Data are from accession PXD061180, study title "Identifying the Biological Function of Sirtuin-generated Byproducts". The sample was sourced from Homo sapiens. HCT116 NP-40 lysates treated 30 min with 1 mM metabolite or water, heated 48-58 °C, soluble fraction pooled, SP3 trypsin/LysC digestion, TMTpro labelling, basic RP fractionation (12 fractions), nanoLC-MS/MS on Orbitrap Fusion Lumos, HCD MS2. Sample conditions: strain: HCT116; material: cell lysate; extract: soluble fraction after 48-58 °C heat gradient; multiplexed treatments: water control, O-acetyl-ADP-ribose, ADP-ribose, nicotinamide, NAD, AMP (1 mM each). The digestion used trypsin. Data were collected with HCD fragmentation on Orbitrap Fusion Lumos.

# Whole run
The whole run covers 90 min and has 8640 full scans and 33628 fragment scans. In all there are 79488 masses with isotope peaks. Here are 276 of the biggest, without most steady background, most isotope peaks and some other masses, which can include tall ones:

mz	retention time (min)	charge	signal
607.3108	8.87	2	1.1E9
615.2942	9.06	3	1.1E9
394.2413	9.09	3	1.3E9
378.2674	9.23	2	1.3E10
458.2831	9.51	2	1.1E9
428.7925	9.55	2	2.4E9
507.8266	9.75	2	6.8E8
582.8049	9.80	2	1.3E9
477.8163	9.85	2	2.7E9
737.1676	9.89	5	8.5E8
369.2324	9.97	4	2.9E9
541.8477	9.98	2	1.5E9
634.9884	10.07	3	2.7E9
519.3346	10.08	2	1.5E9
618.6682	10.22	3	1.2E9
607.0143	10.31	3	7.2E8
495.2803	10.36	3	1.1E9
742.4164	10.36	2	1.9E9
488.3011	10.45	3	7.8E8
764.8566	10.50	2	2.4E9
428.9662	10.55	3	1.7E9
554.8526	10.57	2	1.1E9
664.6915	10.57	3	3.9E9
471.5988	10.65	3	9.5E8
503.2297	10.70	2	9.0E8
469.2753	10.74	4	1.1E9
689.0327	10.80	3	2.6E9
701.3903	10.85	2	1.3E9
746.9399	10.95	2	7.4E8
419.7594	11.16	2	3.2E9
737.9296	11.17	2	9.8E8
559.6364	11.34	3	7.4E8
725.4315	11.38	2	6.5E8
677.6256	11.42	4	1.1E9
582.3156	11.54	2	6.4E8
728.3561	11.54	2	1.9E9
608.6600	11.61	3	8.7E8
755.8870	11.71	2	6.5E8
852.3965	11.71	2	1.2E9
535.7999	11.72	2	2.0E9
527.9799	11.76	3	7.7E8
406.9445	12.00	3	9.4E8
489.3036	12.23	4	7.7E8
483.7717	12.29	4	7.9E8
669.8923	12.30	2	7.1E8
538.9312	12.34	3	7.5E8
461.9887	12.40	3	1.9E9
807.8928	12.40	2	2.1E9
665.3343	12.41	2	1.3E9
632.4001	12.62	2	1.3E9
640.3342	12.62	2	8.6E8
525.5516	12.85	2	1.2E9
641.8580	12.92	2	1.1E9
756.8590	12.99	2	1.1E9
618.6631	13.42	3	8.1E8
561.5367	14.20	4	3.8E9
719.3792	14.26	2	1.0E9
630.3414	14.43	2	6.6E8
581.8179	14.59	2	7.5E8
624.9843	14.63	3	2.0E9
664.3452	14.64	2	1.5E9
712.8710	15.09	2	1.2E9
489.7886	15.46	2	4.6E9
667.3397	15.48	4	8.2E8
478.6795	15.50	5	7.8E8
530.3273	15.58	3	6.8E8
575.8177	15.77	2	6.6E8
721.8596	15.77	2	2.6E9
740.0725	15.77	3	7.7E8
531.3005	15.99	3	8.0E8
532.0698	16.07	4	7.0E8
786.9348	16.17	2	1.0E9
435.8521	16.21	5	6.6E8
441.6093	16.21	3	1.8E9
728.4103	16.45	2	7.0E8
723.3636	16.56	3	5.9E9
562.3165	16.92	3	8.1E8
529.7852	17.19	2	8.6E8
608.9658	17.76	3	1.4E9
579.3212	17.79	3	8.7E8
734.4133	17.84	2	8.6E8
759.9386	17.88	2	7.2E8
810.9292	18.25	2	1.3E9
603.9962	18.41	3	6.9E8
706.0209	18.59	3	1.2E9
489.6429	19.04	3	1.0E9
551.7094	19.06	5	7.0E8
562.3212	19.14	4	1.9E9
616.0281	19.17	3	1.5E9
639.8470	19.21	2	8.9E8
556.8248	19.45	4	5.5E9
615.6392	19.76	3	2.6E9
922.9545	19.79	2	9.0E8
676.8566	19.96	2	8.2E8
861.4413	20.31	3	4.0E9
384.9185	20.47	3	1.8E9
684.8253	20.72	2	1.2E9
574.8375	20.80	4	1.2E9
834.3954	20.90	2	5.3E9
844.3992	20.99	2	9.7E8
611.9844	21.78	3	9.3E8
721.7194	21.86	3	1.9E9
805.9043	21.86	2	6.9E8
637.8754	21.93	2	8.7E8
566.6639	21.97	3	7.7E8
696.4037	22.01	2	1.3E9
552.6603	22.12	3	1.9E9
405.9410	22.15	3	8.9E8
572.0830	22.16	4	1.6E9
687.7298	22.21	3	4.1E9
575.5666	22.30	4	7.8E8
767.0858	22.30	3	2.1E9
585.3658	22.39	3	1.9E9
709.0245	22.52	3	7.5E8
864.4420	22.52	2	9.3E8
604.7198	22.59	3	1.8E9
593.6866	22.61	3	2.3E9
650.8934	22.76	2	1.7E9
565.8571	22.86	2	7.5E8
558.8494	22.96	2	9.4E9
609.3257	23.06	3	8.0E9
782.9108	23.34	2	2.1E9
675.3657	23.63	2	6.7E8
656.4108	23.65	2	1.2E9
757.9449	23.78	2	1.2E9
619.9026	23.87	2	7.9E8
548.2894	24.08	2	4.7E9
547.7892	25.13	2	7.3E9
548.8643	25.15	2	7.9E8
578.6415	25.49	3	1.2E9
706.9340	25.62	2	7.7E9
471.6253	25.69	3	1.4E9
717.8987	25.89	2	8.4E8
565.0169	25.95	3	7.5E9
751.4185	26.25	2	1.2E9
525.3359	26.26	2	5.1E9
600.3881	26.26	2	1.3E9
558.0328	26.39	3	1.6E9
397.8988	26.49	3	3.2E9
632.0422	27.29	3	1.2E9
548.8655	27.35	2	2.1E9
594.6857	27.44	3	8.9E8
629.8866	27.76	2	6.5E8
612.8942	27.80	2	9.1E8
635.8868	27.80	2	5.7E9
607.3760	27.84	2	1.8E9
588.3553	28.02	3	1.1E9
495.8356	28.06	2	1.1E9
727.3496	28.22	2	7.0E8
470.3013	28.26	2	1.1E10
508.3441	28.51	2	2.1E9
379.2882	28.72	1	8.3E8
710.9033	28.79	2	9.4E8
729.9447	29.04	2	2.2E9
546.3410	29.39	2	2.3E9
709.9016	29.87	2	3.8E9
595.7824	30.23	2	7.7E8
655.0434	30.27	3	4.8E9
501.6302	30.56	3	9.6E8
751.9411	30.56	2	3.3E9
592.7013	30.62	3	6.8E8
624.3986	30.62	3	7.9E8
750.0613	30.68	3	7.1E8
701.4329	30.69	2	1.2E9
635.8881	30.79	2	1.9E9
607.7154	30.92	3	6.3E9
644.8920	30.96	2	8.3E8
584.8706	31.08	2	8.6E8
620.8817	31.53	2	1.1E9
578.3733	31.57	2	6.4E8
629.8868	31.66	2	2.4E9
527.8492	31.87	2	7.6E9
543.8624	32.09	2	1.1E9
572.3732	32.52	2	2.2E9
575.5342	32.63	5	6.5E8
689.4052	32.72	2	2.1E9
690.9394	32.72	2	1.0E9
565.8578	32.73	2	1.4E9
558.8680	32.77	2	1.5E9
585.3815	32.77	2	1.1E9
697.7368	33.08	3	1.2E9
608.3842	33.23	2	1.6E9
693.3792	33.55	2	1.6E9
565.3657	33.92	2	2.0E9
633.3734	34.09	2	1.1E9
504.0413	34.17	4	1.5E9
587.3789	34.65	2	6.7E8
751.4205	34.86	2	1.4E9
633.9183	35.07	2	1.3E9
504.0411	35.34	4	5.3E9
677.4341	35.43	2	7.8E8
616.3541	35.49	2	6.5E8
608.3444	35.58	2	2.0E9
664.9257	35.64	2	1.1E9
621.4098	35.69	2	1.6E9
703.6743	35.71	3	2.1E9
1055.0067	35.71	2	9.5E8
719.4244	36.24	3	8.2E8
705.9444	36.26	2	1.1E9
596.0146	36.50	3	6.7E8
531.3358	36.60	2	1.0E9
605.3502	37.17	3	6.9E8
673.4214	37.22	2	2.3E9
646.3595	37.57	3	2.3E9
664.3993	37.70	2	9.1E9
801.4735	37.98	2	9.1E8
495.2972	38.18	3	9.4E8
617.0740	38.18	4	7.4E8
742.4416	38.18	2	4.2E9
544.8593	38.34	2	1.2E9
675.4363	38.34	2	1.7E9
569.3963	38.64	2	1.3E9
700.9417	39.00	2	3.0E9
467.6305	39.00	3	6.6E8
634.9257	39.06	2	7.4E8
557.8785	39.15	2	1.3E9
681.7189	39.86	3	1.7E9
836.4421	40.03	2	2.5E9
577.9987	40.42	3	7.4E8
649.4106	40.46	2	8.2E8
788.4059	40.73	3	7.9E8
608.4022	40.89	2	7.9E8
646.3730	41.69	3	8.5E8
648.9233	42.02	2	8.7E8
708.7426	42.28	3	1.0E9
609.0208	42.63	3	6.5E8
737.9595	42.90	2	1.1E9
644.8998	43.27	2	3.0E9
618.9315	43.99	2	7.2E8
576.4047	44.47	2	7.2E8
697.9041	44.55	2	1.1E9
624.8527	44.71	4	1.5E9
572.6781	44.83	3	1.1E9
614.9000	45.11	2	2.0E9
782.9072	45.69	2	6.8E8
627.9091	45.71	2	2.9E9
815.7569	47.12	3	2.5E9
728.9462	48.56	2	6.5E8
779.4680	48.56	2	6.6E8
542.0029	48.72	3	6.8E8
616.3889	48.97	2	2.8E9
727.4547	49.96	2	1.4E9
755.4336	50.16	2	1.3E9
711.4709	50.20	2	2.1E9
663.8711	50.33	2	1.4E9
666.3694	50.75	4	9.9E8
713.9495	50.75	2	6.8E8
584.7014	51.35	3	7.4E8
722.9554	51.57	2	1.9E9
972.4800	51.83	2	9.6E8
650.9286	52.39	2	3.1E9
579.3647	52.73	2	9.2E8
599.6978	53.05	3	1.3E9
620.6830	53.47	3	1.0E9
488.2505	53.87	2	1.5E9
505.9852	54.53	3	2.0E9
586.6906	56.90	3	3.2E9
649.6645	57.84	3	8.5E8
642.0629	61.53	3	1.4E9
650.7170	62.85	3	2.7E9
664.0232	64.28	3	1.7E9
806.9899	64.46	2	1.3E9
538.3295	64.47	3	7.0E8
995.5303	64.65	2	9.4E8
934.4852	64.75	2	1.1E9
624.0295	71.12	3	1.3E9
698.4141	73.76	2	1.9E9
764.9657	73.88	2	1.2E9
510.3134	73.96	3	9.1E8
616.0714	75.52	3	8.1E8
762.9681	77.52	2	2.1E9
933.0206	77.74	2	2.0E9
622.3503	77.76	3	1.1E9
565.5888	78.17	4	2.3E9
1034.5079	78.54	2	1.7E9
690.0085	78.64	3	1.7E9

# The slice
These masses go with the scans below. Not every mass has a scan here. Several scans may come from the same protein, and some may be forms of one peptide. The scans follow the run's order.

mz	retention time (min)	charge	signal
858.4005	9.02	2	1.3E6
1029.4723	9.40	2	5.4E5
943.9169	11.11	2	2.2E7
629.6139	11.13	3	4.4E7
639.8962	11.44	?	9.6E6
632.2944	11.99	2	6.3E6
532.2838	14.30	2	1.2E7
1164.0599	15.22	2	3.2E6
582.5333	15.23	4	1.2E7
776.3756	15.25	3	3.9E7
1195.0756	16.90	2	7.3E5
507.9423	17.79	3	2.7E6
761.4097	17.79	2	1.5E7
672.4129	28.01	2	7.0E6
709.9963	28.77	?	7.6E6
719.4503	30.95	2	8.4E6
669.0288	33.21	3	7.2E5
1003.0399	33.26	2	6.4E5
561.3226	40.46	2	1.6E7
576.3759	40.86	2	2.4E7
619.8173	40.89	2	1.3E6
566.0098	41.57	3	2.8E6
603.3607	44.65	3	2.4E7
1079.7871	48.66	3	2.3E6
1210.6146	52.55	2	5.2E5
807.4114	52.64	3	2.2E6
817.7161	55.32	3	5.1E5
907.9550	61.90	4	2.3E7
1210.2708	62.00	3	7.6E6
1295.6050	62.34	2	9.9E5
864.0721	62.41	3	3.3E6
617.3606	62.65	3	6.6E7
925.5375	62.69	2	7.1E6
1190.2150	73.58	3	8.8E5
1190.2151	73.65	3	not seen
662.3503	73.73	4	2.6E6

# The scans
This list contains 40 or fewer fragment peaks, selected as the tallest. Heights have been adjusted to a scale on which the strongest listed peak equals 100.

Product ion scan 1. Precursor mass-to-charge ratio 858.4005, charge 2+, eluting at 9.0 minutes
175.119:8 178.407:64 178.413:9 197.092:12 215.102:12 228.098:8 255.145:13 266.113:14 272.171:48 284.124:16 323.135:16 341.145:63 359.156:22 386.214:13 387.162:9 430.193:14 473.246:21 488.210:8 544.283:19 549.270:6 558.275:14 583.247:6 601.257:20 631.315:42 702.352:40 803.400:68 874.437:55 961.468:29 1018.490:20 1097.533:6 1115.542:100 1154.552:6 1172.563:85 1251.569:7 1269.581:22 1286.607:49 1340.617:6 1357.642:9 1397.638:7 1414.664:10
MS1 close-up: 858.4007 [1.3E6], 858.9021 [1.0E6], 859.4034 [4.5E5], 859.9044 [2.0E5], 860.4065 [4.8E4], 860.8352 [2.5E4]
Proposed peptide: [+42.0106]-ATSGANGPGSATASASNPR - very strong, 99%
Assigned peaks: y1 at 175.119, b2-H2O at 197.092, b2 at 215.102, y2-NH3 at 255.145, y2 at 272.171, b3-H2O at 284.124, b4-H2O at 341.145, b4 at 359.156, y3 at 386.214, b5 at 430.193, y4 at 473.246, y5 at 544.283, y12-H2O²⁺ at 549.270, y12²⁺ at 558.275, b7-H2O at 583.247, b7 at 601.257, y6 at 631.315, y7 at 702.352, y8 at 803.400, y9 at 874.437, y10 at 961.468, y11 at 1018.490, y12-H2O at 1097.533, y12 at 1115.542, y13-H2O at 1154.552, y13 at 1172.563, y14-NH3 at 1269.581, y14 at 1286.607, y15-NH3 at 1340.617, y15 at 1357.642, y16-NH3 at 1397.638, y16 at 1414.664

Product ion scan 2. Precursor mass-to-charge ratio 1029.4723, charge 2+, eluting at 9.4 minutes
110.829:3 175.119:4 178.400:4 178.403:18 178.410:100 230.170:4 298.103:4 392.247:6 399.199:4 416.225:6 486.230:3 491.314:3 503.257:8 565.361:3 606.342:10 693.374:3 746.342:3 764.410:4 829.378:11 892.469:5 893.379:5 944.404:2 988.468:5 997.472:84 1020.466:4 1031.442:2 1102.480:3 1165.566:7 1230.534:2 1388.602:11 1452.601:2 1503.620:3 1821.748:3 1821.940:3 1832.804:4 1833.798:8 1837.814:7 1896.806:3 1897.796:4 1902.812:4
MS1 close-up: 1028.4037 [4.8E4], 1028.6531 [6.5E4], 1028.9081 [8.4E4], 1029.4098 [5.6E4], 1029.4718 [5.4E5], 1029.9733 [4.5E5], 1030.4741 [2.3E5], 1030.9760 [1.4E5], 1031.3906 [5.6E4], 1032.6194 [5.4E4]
Proposed peptide: [+304.2071]-SVDSAQASDM[+15.9949]GGESPGSR - very strong, 99%
Assigned peaks: y1 at 175.119, b1 at 392.247, y4-NH3 at 399.199, y4 at 416.225, y5-NH3 at 486.230, b2 at 491.314, y5 at 503.257, b3 at 606.342, b4 at 693.374, y8 at 746.342, b5 at 764.410, y9-CH4SO at 829.378, b6 at 892.469, y9 at 893.379, y10-CH4SO at 944.404, precursor-CH4SO²⁺ at 997.472, precursor-H2O²⁺ at 1020.466, y11-CH4SO at 1031.442, y12-CH4SO at 1102.480, b9 at 1165.566, y13-CH4SO at 1230.534, y15-CH4SO at 1388.602, y15 at 1452.601, y16-CH4SO at 1503.620

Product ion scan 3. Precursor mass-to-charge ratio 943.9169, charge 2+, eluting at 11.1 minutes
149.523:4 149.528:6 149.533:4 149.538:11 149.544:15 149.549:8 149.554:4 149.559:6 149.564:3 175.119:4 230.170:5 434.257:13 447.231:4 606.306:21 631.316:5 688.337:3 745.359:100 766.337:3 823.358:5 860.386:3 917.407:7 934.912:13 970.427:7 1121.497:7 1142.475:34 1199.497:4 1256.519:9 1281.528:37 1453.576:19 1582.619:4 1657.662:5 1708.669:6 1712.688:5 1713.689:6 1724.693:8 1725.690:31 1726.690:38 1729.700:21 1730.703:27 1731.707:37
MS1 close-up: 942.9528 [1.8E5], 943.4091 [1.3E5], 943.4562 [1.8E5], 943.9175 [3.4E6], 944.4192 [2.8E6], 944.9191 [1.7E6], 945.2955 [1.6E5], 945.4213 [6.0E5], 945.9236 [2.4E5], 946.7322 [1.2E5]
Proposed peptide: [+304.2071]-EGDC[+57.0215]GFGDGGPSGASGR - very strong, 99%
Assigned peaks: y1 at 175.119, b1 at 434.257, y5 at 447.231, b3 at 606.306, y7 at 631.316, y8 at 688.337, y9 at 745.359, b4 at 766.337, b5 at 823.358, y10 at 860.386, y11 at 917.407, precursor-H2O²⁺ at 934.912, b6 at 970.427, y13 at 1121.497, b8 at 1142.475, b9 at 1199.497, b10 at 1256.519, y14 at 1281.528, y16 at 1453.576

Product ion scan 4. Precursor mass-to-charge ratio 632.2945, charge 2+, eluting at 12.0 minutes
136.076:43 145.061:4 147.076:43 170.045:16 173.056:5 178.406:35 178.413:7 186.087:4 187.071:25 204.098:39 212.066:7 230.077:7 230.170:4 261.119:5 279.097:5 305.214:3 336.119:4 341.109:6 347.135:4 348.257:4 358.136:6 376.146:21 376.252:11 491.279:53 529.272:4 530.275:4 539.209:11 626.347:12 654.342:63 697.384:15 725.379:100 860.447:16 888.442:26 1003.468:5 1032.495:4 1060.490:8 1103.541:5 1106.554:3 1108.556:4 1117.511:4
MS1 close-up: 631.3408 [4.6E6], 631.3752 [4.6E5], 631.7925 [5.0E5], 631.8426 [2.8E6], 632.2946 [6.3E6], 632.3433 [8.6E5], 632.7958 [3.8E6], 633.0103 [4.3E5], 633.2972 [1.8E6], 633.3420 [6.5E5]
Proposed peptide: [+304.2071]-ADYAYN[+0.9840]GGQ - very strong, 99%
Assigned peaks: Y immonium at 136.076, internal-N[+0.9840]G-CO at 145.061, y1 at 147.076, internal-N[+0.9840]G at 173.056, y2-H2O at 186.087, y2-NH3 at 187.071, y2 at 204.098, internal-N[+0.9840]GG at 230.077, y3 at 261.119, internal-DY at 279.097, cleaved tag at 305.214, internal-YN[+0.9840]G at 336.119, a1 at 348.257, y4-H2O at 358.136, y4 at 376.146, b1 at 376.252, b2 at 491.279, y5 at 539.209, a3 at 626.347, b3 at 654.342, a4 at 697.384, b4 at 725.379, a5 at 860.447, b5 at 888.442, b6 at 1003.468, a7 at 1032.495, b7 at 1060.490, b8 at 1117.511

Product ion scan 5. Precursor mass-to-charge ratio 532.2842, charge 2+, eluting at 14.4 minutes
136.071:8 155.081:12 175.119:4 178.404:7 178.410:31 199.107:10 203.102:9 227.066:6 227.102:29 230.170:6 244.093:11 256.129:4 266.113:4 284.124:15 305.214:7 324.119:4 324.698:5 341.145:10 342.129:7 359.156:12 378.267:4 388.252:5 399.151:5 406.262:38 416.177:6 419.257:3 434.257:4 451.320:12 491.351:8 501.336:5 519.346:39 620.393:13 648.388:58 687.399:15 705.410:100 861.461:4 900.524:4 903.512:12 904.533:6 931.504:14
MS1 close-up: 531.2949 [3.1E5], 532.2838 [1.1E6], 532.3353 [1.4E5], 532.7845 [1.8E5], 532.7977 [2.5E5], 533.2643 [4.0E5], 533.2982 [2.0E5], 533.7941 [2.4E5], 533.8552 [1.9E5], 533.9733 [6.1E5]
Proposed peptide: [+304.2071]-TLEGPEN - very strong, 99%
Assigned peaks: internal-GP at 155.081, internal-PE-CO at 199.107, internal-PE at 227.102, y2-H2O at 244.093, internal-EGP-H2O at 266.113, internal-EGP at 284.124, cleaved tag at 305.214, y3-H2O at 341.145, y3-NH3 at 342.129, y3 at 359.156, a1 at 378.267, y4-NH3 at 399.151, b1 at 406.262, y4 at 416.177, a2 at 491.351, b2-H2O at 501.336, b2 at 519.346, a3 at 620.393, b3 at 648.388, b4-H2O at 687.399, b4 at 705.410, a6 at 903.512, b6 at 931.504

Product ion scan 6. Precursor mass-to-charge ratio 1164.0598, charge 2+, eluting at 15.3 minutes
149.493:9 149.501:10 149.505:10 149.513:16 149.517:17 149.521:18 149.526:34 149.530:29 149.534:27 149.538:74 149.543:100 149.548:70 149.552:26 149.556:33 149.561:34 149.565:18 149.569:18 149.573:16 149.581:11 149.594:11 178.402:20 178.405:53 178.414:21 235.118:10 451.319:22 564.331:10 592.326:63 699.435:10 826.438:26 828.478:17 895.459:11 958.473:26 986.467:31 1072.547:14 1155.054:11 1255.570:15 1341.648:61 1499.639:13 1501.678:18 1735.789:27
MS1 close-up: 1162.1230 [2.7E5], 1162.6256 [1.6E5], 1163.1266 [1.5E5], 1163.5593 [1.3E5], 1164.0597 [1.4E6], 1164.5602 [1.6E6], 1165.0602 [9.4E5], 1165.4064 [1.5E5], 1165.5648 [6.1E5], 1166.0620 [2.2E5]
Proposed peptide: [+304.2071]-TGEPHC[+57.0215]PGDEDETFK[+304.2071] - very strong, 99%
Assigned peaks: y1 at 451.319, a3 at 564.331, b3 at 592.326, y3 at 699.435, b5 at 826.438, y4 at 828.478, a6 at 958.473, b6 at 986.467, y6 at 1072.547, precursor-H2O²⁺ at 1155.054, b9 at 1255.570, y9 at 1341.648, b11 at 1499.639, y10 at 1501.678, y12 at 1735.789

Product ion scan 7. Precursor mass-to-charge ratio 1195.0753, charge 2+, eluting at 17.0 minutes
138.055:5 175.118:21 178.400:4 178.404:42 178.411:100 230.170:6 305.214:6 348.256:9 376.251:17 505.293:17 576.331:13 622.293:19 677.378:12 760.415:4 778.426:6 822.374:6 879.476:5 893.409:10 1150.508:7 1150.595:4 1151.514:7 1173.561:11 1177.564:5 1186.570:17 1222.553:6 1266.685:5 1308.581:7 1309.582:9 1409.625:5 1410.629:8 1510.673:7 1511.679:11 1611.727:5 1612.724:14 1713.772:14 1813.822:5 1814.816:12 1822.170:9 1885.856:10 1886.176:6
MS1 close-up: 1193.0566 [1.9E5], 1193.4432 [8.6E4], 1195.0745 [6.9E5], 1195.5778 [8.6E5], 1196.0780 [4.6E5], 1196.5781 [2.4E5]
Proposed peptide: [+304.2071]-AEATTTTTSAGAEAAEGQFDR - very strong, 99%
Assigned peaks: y1 at 175.118, cleaved tag at 305.214, a1 at 348.256, b1 at 376.251, b2 at 505.293, b3 at 576.331, y5 at 622.293, b4 at 677.378, b5-H2O at 760.415, b5 at 778.426, y7 at 822.374, b6 at 879.476, y8 at 893.409, y11 at 1150.508, b9-H2O at 1150.595, y11 13C at 1151.514, precursor-NH3²⁺ at 1186.570, y13 at 1308.581, y13 13C at 1309.582, y14 at 1409.625, y14 13C at 1410.629, y15 at 1510.673, y15 13C at 1511.679, y16 at 1611.727, y18 at 1813.822

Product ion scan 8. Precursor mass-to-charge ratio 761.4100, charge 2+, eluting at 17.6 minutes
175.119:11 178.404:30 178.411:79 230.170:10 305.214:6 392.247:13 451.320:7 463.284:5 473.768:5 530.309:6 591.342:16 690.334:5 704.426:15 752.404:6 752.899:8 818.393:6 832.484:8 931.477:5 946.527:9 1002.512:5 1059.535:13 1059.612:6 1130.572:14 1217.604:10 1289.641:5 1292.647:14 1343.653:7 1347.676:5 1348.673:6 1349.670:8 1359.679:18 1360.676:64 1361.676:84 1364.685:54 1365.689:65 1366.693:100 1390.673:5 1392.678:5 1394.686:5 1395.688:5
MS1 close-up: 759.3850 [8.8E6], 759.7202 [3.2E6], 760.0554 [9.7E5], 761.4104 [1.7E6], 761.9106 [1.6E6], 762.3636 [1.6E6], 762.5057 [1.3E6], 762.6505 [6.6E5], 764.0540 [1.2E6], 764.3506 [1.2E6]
Proposed peptide: [+304.2071]-SAGAIQNLC[+57.0215]AGR - very strong, 99%
Assigned peaks: y1 at 175.119, cleaved tag at 305.214, b1 at 392.247, b2 at 463.284, b4 at 591.342, y6 at 690.334, b5 at 704.426, precursor-H2O²⁺ at 752.404, precursor-NH3²⁺ at 752.899, y7 at 818.393, b6 at 832.484, y8 at 931.477, b7 at 946.527, y9 at 1002.512, y10 at 1059.535, b8 at 1059.612, y11 at 1130.572

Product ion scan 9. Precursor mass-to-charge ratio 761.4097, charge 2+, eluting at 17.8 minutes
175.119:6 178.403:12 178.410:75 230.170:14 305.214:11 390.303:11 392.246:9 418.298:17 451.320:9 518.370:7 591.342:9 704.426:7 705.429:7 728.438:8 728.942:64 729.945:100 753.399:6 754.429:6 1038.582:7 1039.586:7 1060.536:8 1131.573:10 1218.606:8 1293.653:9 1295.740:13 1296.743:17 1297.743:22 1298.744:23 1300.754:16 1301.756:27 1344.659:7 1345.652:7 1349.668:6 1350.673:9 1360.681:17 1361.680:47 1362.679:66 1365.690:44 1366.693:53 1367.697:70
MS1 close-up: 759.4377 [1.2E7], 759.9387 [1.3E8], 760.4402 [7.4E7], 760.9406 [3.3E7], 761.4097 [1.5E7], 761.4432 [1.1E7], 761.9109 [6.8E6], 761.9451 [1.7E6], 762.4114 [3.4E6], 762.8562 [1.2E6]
Same precursor as scan 8 and at about the same time. Shared peaks include that scan's b1, b4, b5 and y1.
Proposed peptide: [+304.2071]-SAGAIQNLC[+57.0215]AGR - moderate, 70%; or none of these - very weak, 30%
Assigned peaks: y1 at 175.119, cleaved tag at 305.214, b1 at 392.246, b4 at 591.342, b5 at 704.426

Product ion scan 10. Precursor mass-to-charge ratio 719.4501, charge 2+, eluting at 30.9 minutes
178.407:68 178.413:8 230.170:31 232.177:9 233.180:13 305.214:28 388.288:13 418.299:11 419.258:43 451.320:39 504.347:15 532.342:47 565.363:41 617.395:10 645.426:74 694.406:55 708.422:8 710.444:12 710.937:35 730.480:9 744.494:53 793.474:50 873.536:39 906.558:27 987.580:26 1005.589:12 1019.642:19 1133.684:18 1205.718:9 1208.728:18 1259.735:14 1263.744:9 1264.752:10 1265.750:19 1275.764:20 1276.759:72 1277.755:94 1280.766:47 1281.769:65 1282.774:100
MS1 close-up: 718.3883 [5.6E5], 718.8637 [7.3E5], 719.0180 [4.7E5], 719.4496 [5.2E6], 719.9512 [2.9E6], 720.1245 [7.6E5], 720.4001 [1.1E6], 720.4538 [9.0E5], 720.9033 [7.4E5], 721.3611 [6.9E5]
Proposed peptide: [+304.2071]-NLLVENK[+304.2071] - strong, 85%; or [+304.2071]-NILVENK[+304.2071] - very weak, 15%
Mass alone cannot separate the I and L versions.
Assigned peaks (first sequence): cleaved tag at 305.214, b1 at 419.258, y1 at 451.320, a2 at 504.347, b2 at 532.342, y2 at 565.363, b3 at 645.426, y3 at 694.406, precursor-H2O²⁺ at 710.444, precursor-NH3²⁺ at 710.937, b4 at 744.494, y4 at 793.474, b5 at 873.536, y5 at 906.558, b6 at 987.580, y6 at 1019.642

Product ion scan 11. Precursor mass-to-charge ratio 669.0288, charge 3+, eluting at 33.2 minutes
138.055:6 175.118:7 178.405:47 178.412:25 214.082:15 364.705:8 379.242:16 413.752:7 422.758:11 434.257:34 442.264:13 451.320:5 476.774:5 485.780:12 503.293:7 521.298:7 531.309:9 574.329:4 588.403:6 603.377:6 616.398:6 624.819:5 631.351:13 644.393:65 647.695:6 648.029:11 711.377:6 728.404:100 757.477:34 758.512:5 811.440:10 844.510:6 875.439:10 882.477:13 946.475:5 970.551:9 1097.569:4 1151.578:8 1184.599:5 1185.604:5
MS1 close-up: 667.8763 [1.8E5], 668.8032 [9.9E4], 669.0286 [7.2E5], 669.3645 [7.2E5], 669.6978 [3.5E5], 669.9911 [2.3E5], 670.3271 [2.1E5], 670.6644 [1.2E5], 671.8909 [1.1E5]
Proposed peptide: [+304.2071]-EPLLSGSAAM[+15.9949]PGASLQR - very strong, 99%
Assigned peaks: y1 at 175.118, y7²⁺ at 364.705, b1 at 434.257, y4 at 503.293, b2 at 531.309, y5 at 574.329, a3 at 616.398, y6 at 631.351, b3 at 644.393, precursor-CH4SO³⁺ at 647.695, precursor-CH4SO³⁺ 13C at 648.029, y7-NH3 at 711.377, y7 at 728.404, b4 at 757.477, y8-CH4SO at 811.440, b5 at 844.510, y8 at 875.439, y9-CH4SO at 882.477, y9 at 946.475, b7-H2O at 970.551, y12-CH4SO at 1097.569, y13-CH4SO at 1184.599, y13-CH4SO 13C at 1185.604

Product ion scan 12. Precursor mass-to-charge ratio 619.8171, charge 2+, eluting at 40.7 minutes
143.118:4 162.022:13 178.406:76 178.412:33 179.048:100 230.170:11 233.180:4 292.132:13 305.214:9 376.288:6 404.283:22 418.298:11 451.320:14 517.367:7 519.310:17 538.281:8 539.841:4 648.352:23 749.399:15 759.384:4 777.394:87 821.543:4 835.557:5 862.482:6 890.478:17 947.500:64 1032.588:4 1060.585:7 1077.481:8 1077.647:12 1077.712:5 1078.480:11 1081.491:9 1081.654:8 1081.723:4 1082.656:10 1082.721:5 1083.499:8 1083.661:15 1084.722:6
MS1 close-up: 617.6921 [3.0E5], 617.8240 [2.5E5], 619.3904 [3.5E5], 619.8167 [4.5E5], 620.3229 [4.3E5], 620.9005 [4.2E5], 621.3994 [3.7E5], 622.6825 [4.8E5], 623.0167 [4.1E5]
Proposed peptide: [+304.2071]-VDEEIGLC[+57.0215] - very strong, 99%
Assigned peaks: y1 at 179.048, y2 at 292.132, cleaved tag at 305.214, a1 at 376.288, b1 at 404.283, b2 at 519.310, b3 at 648.352, a4 at 749.399, b4-H2O at 759.384, b4 at 777.394, a5 at 862.482, b5 at 890.478, b6 at 947.500, a7 at 1032.588, b7 at 1060.585

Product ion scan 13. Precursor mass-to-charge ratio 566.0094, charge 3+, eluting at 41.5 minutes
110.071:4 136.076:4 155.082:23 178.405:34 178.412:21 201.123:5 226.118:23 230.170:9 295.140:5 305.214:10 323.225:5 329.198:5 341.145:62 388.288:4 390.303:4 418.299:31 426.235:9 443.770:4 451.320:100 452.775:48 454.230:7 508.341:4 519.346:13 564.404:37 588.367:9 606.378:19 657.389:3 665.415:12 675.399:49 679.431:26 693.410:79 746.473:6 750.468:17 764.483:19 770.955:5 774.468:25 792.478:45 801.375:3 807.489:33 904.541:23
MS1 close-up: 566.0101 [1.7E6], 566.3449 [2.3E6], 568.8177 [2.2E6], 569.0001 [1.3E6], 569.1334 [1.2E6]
Proposed peptide: [+304.2071]-LTSSVPGADIK[+304.2071] - very strong, 99%
Assigned peaks: internal-PG at 155.082, internal-PGA at 226.118, cleaved tag at 305.214, internal-PGAD at 341.145, a1 at 390.303, b1 at 418.299, y6-H2O²⁺ at 443.770, y1 at 451.320, y6²⁺ at 452.775, internal-PGADI at 454.230, b2 at 519.346, y2 at 564.404, b3-H2O at 588.367, b3 at 606.378, a4 at 665.415, b4-H2O at 675.399, y3 at 679.431, b4 at 693.410, y4 at 750.468, a5 at 764.483, b5-H2O at 774.468, b5 at 792.478, y5 at 807.489, y6 at 904.541

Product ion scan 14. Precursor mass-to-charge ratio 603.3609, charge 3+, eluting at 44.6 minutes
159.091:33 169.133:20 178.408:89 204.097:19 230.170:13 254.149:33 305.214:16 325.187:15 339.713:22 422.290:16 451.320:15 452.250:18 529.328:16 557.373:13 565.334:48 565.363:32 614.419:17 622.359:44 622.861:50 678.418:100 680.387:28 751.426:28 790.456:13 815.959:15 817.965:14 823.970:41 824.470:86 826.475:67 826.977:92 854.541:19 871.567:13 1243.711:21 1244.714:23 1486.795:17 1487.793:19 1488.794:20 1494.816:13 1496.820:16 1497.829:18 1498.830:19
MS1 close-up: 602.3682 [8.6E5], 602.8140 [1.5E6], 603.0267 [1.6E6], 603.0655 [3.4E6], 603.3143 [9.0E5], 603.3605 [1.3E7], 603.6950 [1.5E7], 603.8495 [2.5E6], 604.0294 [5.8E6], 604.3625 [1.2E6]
Proposed peptide: [+304.2071]-RLPSLWADNK[+304.2071] - very strong, 99%
Assigned peaks: W immonium at 159.091, cleaved tag at 305.214, y1 at 451.320, b6²⁺ at 529.328, b2-NH3 at 557.373, y2 at 565.363, b8²⁺ at 622.359, b8²⁺ 13C at 622.861, y3 at 680.387, y4 at 751.426, b5-NH3 at 854.541, b5 at 871.567, b8 at 1243.711, b8 13C at 1244.714

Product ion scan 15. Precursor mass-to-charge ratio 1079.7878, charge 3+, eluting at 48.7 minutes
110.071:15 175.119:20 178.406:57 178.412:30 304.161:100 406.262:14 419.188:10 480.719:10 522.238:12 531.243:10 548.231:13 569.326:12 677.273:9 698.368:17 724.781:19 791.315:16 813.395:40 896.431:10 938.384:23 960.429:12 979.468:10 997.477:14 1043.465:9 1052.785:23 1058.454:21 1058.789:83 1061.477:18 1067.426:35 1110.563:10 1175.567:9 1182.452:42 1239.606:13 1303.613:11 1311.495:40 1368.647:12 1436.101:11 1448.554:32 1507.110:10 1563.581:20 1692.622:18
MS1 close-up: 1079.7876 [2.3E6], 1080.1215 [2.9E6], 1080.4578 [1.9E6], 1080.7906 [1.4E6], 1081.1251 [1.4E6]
Proposed peptide: [+304.2071]-TYEDM[+15.9949]TLEELEDHEDEFNEEDER - very strong, 99%
Assigned peaks: H immonium at 110.071, y1 at 175.119, y2 at 304.161, b1 at 406.262, y3 at 419.188, y4 at 548.231, b2 at 569.326, y5 at 677.273, b3 at 698.368, y11²⁺ at 724.781, y6 at 791.315, b4 at 813.395, b5-CH4SO at 896.431, y7 at 938.384, b5 at 960.429, b6-CH4SO at 997.477, b6-H2O at 1043.465, precursor-CH4SO³⁺ at 1058.454, b6 at 1061.477, y8 at 1067.426, b7-CH4SO at 1110.563, y9 at 1182.452, b8-CH4SO at 1239.606, b8 at 1303.613, y10 at 1311.495, b9-CH4SO at 1368.647, y11 at 1448.554, y12 at 1563.581, y13 at 1692.622

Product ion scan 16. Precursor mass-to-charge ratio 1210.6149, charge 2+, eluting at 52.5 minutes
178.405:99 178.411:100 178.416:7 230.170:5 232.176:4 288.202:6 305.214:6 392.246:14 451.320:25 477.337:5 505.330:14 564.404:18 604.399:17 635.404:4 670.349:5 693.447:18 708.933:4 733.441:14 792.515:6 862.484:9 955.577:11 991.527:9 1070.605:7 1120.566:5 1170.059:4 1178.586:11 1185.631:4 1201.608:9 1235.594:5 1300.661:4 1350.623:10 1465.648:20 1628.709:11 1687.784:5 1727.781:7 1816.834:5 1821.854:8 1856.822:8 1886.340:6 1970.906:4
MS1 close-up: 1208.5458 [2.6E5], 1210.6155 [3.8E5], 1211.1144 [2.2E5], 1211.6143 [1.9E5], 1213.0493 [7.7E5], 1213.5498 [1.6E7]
Proposed peptide: [+304.2071]-SIVEEEEDDDYVELK[+304.2071] - very strong, 99%
Assigned peaks: cleaved tag at 305.214, b1 at 392.246, y1 at 451.320, a2 at 477.337, b2 at 505.330, y2 at 564.404, b3 at 604.399, y3 at 693.447, b4 at 733.441, y4 at 792.515, b5 at 862.484, y5 at 955.577, b6 at 991.527, y6 at 1070.605, b7 at 1120.566, y7 at 1185.631, precursor-H2O²⁺ at 1201.608, b8 at 1235.594, y8 at 1300.661, b9 at 1350.623, b10 at 1465.648, b11 at 1628.709, y11 at 1687.784, b12 at 1727.781, y12 at 1816.834, b13 at 1856.822

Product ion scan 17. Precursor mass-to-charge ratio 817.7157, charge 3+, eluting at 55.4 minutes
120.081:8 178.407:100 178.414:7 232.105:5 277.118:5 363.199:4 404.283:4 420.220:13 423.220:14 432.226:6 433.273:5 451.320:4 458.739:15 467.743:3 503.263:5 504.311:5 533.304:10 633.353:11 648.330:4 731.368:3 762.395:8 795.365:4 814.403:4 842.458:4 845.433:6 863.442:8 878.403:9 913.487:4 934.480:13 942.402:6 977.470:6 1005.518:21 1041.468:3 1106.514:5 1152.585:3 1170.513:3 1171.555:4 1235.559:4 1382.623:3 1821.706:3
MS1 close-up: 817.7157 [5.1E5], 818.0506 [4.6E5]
Proposed peptide: [+304.2071]-QAEETAAFEEVM[+15.9949]M[+15.9949]DIGSTR - very strong, 99%
Assigned peaks: F immonium at 120.081, y3 at 363.199, y4 at 420.220, b1 at 433.273, b2 at 504.311, y5 at 533.304, b3 at 633.353, y6 at 648.330, y7-CH4SO at 731.368, b4 at 762.395, y7 at 795.365, b5-H2O at 845.433, b5 at 863.442, y8-CH4SO at 878.403, b6 at 934.480, y8 at 942.402, y9-CH4SO at 977.470, b7 at 1005.518, y9 at 1041.468, y10-CH4SO at 1106.514, b8 at 1152.585, y10 at 1170.513, y11-CH4SO at 1235.559, y12-CH4SO at 1382.623

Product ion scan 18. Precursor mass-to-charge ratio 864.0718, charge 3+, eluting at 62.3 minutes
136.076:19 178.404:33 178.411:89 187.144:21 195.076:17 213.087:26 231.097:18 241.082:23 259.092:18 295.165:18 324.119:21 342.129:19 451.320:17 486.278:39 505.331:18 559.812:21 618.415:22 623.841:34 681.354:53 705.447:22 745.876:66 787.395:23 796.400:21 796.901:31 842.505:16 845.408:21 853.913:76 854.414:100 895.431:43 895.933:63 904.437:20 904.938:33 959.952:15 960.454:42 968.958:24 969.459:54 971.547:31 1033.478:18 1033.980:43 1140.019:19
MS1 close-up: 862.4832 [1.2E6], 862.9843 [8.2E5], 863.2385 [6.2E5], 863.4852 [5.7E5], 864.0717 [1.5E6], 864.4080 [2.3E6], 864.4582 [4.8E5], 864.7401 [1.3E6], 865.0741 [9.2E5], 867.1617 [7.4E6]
Proposed peptide: [+304.2071]-SLLSHEFQDETDTEEETLY - very strong, 99%
Assigned peaks: Y immonium at 136.076, internal-ET-H2O at 213.087, internal-ET at 231.097, internal-EE-H2O at 241.082, internal-EE at 259.092, y2 at 295.165, b6²⁺ at 486.278, b2 at 505.331, b7²⁺ at 559.812, b3 at 618.415, b8²⁺ at 623.841, b9²⁺ at 681.354, b4 at 705.447, b10²⁺ at 745.876, b11-H2O²⁺ at 787.395, b11²⁺ at 796.400, b11²⁺ 13C at 796.901, b5 at 842.505, b12-NH3²⁺ at 845.408, b12²⁺ at 853.913, b12²⁺ 13C at 854.414, b13-H2O²⁺ at 895.431, b13-H2O²⁺ 13C at 895.933, b13²⁺ at 904.437, b13²⁺ 13C at 904.938, b14-H2O²⁺ at 959.952, b14-NH3²⁺ at 960.454, b14²⁺ at 968.958, b14²⁺ 13C at 969.459, b6 at 971.547, b15²⁺ at 1033.478, b17-NH3²⁺ at 1140.019

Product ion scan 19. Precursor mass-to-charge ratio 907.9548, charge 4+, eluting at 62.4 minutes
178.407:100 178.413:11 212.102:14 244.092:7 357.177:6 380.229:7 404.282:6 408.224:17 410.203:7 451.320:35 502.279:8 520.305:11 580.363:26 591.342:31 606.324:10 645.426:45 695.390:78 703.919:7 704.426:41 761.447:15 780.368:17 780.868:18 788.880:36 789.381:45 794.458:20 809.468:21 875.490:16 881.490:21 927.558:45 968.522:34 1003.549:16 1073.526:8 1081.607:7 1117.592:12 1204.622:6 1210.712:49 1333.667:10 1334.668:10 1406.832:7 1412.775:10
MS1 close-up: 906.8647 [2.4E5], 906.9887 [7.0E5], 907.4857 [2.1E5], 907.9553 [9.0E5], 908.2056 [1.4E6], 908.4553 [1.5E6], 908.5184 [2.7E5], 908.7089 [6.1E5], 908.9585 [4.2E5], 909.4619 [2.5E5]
Proposed peptide: [+304.2071]-SQALGNQNSENEILLEGDDDTLSSVDEK[+304.2071] - very strong, 99%
Assigned peaks: internal-EN at 244.092, internal-NEI at 357.177, y1 at 451.320, b2 at 520.305, y2 at 580.363, b3 at 591.342, y3 at 695.390, b4 at 704.426, b5 at 761.447, y4 at 794.458, b6 at 875.490, y5 at 881.490, y6 at 968.522, b7 at 1003.549, y7 at 1081.607, b8 at 1117.592, b9 at 1204.622, b10 at 1333.667, b10 13C at 1334.668

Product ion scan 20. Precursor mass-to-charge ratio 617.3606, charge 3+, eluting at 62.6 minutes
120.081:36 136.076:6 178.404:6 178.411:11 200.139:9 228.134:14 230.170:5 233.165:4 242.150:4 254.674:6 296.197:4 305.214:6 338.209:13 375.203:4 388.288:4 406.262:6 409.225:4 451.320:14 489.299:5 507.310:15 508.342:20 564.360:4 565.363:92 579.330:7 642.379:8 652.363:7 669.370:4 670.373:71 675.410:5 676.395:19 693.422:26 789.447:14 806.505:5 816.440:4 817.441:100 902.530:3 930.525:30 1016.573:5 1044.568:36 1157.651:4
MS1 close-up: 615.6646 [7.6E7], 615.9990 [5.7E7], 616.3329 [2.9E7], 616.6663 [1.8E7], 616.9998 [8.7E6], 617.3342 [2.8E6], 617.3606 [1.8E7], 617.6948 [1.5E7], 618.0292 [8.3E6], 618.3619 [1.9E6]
Proposed peptide: [+304.2071]-TTYFLNLQGGK[+304.2071] - very strong, 99%
Assigned peaks: F immonium at 120.081, Y immonium at 136.076, internal-LN-CO at 200.139, internal-LN at 228.134, internal-LQ at 242.150, y2²⁺ at 254.674, cleaved tag at 305.214, internal-FLN at 375.203, b1 at 406.262, y1 at 451.320, b2-H2O at 489.299, b2 at 507.310, y2 at 508.342, y3 at 565.363, a3 at 642.379, b3-H2O at 652.363, b3 at 670.373, y4-H2O at 675.410, y4-NH3 at 676.395, y4 at 693.422, a4 at 789.447, y5 at 806.505, b4 at 817.441, a5 at 902.530, b5 at 930.525, a6 at 1016.573, b6 at 1044.568, b7 at 1157.651

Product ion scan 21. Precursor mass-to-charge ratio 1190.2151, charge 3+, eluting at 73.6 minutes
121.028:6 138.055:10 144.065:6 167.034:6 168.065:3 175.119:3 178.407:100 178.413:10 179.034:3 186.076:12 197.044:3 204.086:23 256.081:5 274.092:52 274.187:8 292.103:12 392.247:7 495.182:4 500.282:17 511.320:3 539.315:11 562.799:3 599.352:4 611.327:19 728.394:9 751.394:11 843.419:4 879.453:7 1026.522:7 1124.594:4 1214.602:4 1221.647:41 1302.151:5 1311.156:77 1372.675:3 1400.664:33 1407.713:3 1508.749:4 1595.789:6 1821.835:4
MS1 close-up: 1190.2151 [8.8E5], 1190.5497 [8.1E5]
Proposed peptide: [+304.2071]-SFPDQFSTGEPPALDEVPEVR with O-linked sugar of composition HexNAc1Hex1NeuAc2 (+947.323 Da) (unlocalised) - strong, 90%
Assigned peaks: ox HexNAc fragment at 138.055, ox HexNAc fragment at 144.065, ox HexNAc-2H2O at 168.065, y1 at 175.119, ox HexNAc-H2O at 186.076, ox HexNAc at 204.086, ox NeuAc-H2O at 274.092, y2 at 274.187, ox NeuAc at 292.103, b1 at 392.247, y4 at 500.282, a2 at 511.320, b2 at 539.315, y10²⁺ at 562.799, y5 at 599.352, y11²⁺ at 611.327, y6 at 728.394, b4 at 751.394, y7 at 843.419, b5 at 879.453, b6 at 1026.522, y10 at 1124.594, b8 at 1214.602, y11 at 1221.647, Y0²⁺ at 1311.156, a10 at 1372.675, b10 at 1400.664, y13 at 1407.713, y14 at 1508.749, y15 at 1595.789

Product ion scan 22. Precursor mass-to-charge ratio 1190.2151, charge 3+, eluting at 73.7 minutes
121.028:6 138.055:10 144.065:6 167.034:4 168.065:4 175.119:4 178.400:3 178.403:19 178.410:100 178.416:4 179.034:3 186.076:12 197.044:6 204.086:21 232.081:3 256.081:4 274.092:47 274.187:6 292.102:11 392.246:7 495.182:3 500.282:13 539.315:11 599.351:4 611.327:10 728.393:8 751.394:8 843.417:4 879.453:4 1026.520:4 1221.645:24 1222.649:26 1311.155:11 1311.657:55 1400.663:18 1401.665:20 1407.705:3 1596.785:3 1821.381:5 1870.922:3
Proposed peptide: [+304.2071]-SFPDQFSTGEPPALDEVPEVR plus O-linked sugar of composition HexNAc1Hex1NeuAc2 (+947.323 Da), site not determined - strong, 90%
Assigned peaks: ox HexNAc fragment at 138.055, ox HexNAc fragment at 144.065, ox HexNAc-2H2O at 168.065, y1 at 175.119, ox HexNAc-H2O at 186.076, ox HexNAc at 204.086, ox NeuAc-H2O at 274.092, y2 at 274.187, ox NeuAc at 292.102, b1 at 392.246, y4 at 500.282, b2 at 539.315, y5 at 599.351, y11²⁺ at 611.327, y6 at 728.393, b4 at 751.394, y7 at 843.417, b5 at 879.453, b6 at 1026.520, y11 at 1221.645, y11 13C at 1222.649, Y0²⁺ at 1311.155, b10 at 1400.663, b10 13C at 1401.665, y13 at 1407.705, y17 at 1870.922

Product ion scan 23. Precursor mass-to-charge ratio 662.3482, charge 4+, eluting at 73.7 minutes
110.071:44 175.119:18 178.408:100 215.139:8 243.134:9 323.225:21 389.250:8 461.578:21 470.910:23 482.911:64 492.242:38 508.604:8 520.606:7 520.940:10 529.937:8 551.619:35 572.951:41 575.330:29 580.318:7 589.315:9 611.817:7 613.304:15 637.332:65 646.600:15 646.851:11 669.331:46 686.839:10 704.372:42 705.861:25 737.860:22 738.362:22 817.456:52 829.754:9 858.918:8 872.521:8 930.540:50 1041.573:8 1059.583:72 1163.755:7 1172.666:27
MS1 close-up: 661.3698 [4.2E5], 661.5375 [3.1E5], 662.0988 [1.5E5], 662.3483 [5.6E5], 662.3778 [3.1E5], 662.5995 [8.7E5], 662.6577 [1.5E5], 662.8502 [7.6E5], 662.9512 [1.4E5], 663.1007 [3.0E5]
Proposed peptide: unknown

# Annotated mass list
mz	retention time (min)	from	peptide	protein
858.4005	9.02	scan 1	[+42.0106]-ATSGANGPGSATASASNPR	CRTC2
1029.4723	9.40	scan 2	[+304.2071]-SVDSAQASDM[+15.9949]GGESPGSR	LRBA
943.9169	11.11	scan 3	[+304.2071]-EGDC[+57.0215]GFGDGGPSGASGR	CPD
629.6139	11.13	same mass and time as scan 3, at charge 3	[+304.2071]-EGDC[+57.0215]GFGDGGPSGASGR	CPD
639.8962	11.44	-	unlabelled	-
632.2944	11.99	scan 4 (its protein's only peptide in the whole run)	[+304.2071]-ADYAYN[+0.9840]GGQ	UNC119B (rests on one peptide)
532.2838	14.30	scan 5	[+304.2071]-TLEGPEN	LRBA
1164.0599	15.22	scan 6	[+304.2071]-TGEPHC[+57.0215]PGDEDETFK[+304.2071]	CPD
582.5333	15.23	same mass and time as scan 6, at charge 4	[+304.2071]-TGEPHC[+57.0215]PGDEDETFK[+304.2071]	CPD
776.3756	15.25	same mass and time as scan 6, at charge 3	[+304.2071]-TGEPHC[+57.0215]PGDEDETFK[+304.2071]	CPD
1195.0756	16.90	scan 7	[+304.2071]-AEATTTTTSAGAEAAEGQFDR	CPD
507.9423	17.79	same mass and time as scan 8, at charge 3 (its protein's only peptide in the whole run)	[+304.2071]-SAGAIQNLC[+57.0215]AGR	CTNND1 (rests on one peptide)
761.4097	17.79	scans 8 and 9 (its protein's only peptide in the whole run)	[+304.2071]-SAGAIQNLC[+57.0215]AGR	CTNND1 (rests on one peptide)
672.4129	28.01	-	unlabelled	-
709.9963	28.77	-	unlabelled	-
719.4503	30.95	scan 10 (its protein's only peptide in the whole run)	[+304.2071]-NLLVENK[+304.2071]	PRPF18 (or a close relative) (rests on one peptide)
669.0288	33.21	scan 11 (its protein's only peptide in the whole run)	[+304.2071]-EPLLSGSAAM[+15.9949]PGASLQR	B4GALT1 (rests on one peptide)
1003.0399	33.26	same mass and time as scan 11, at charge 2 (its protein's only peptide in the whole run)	[+304.2071]-EPLLSGSAAM[+15.9949]PGASLQR	B4GALT1 (rests on one peptide)
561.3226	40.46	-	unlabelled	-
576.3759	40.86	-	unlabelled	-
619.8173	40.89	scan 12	[+304.2071]-VDEEIGLC[+57.0215]	LRBA
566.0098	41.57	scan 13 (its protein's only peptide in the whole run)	[+304.2071]-LTSSVPGADIK[+304.2071]	IQSEC1 (rests on one peptide)
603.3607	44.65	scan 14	[+304.2071]-RLPSLWADNK[+304.2071]	CPD
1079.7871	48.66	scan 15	[+304.2071]-TYEDM[+15.9949]TLEELEDHEDEFNEEDER	PDCL3
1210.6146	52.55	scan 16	[+304.2071]-SIVEEEEDDDYVELK[+304.2071]	LRBA
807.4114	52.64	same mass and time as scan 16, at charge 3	[+304.2071]-SIVEEEEDDDYVELK[+304.2071]	LRBA
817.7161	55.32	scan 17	[+304.2071]-QAEETAAFEEVM[+15.9949]M[+15.9949]DIGSTR	CRTC2
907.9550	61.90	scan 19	[+304.2071]-SQALGNQNSENEILLEGDDDTLSSVDEK[+304.2071]	LRBA
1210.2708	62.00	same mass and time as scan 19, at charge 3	[+304.2071]-SQALGNQNSENEILLEGDDDTLSSVDEK[+304.2071]	LRBA
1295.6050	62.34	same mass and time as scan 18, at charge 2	[+304.2071]-SLLSHEFQDETDTEEETLY	CPD
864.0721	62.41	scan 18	[+304.2071]-SLLSHEFQDETDTEEETLY	CPD
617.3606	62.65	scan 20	[+304.2071]-TTYFLNLQGGK[+304.2071]	LRBA
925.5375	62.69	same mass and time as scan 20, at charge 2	[+304.2071]-TTYFLNLQGGK[+304.2071]	LRBA
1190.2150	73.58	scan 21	[+304.2071]-SFPDQFSTGEPPALDEVPEVR with O-linked sugar of composition HexNAc1Hex1NeuAc2 (+947.323 Da) (unlocalised)	CPD
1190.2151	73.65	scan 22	[+304.2071]-SFPDQFSTGEPPALDEVPEVR plus O-linked sugar of composition HexNAc1Hex1NeuAc2 (+947.323 Da), site not determined	CPD
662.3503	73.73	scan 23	unlabelled	-

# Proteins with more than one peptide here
- Scans 1 and 17: 2 peptides of CREB-regulated transcription coactivator 2 (CRTC2, Q53ET0). These scans cover residues 2-20 and 33-51 of its 693 residues.
- Scans 2, 5, 12, 16, 19 and 20: 6 peptides of Lipopolysaccharide-responsive and beige-like anchor protein (LRBA, P50851). These scans cover residues 943-950, 1100-1114, 1754-1771, 2042-2069, 2322-2332 and 2733-2739 of its 2863 residues.
- Scans 3, 6, 7, 14, 18, 21 and 22: 6 peptides of Carboxypeptidase D (CPD, O75976). These scans cover residues 37-57, 192-208, 219-239, 304-318, 1192-1201 and 1358-1376 of its 1380 residues.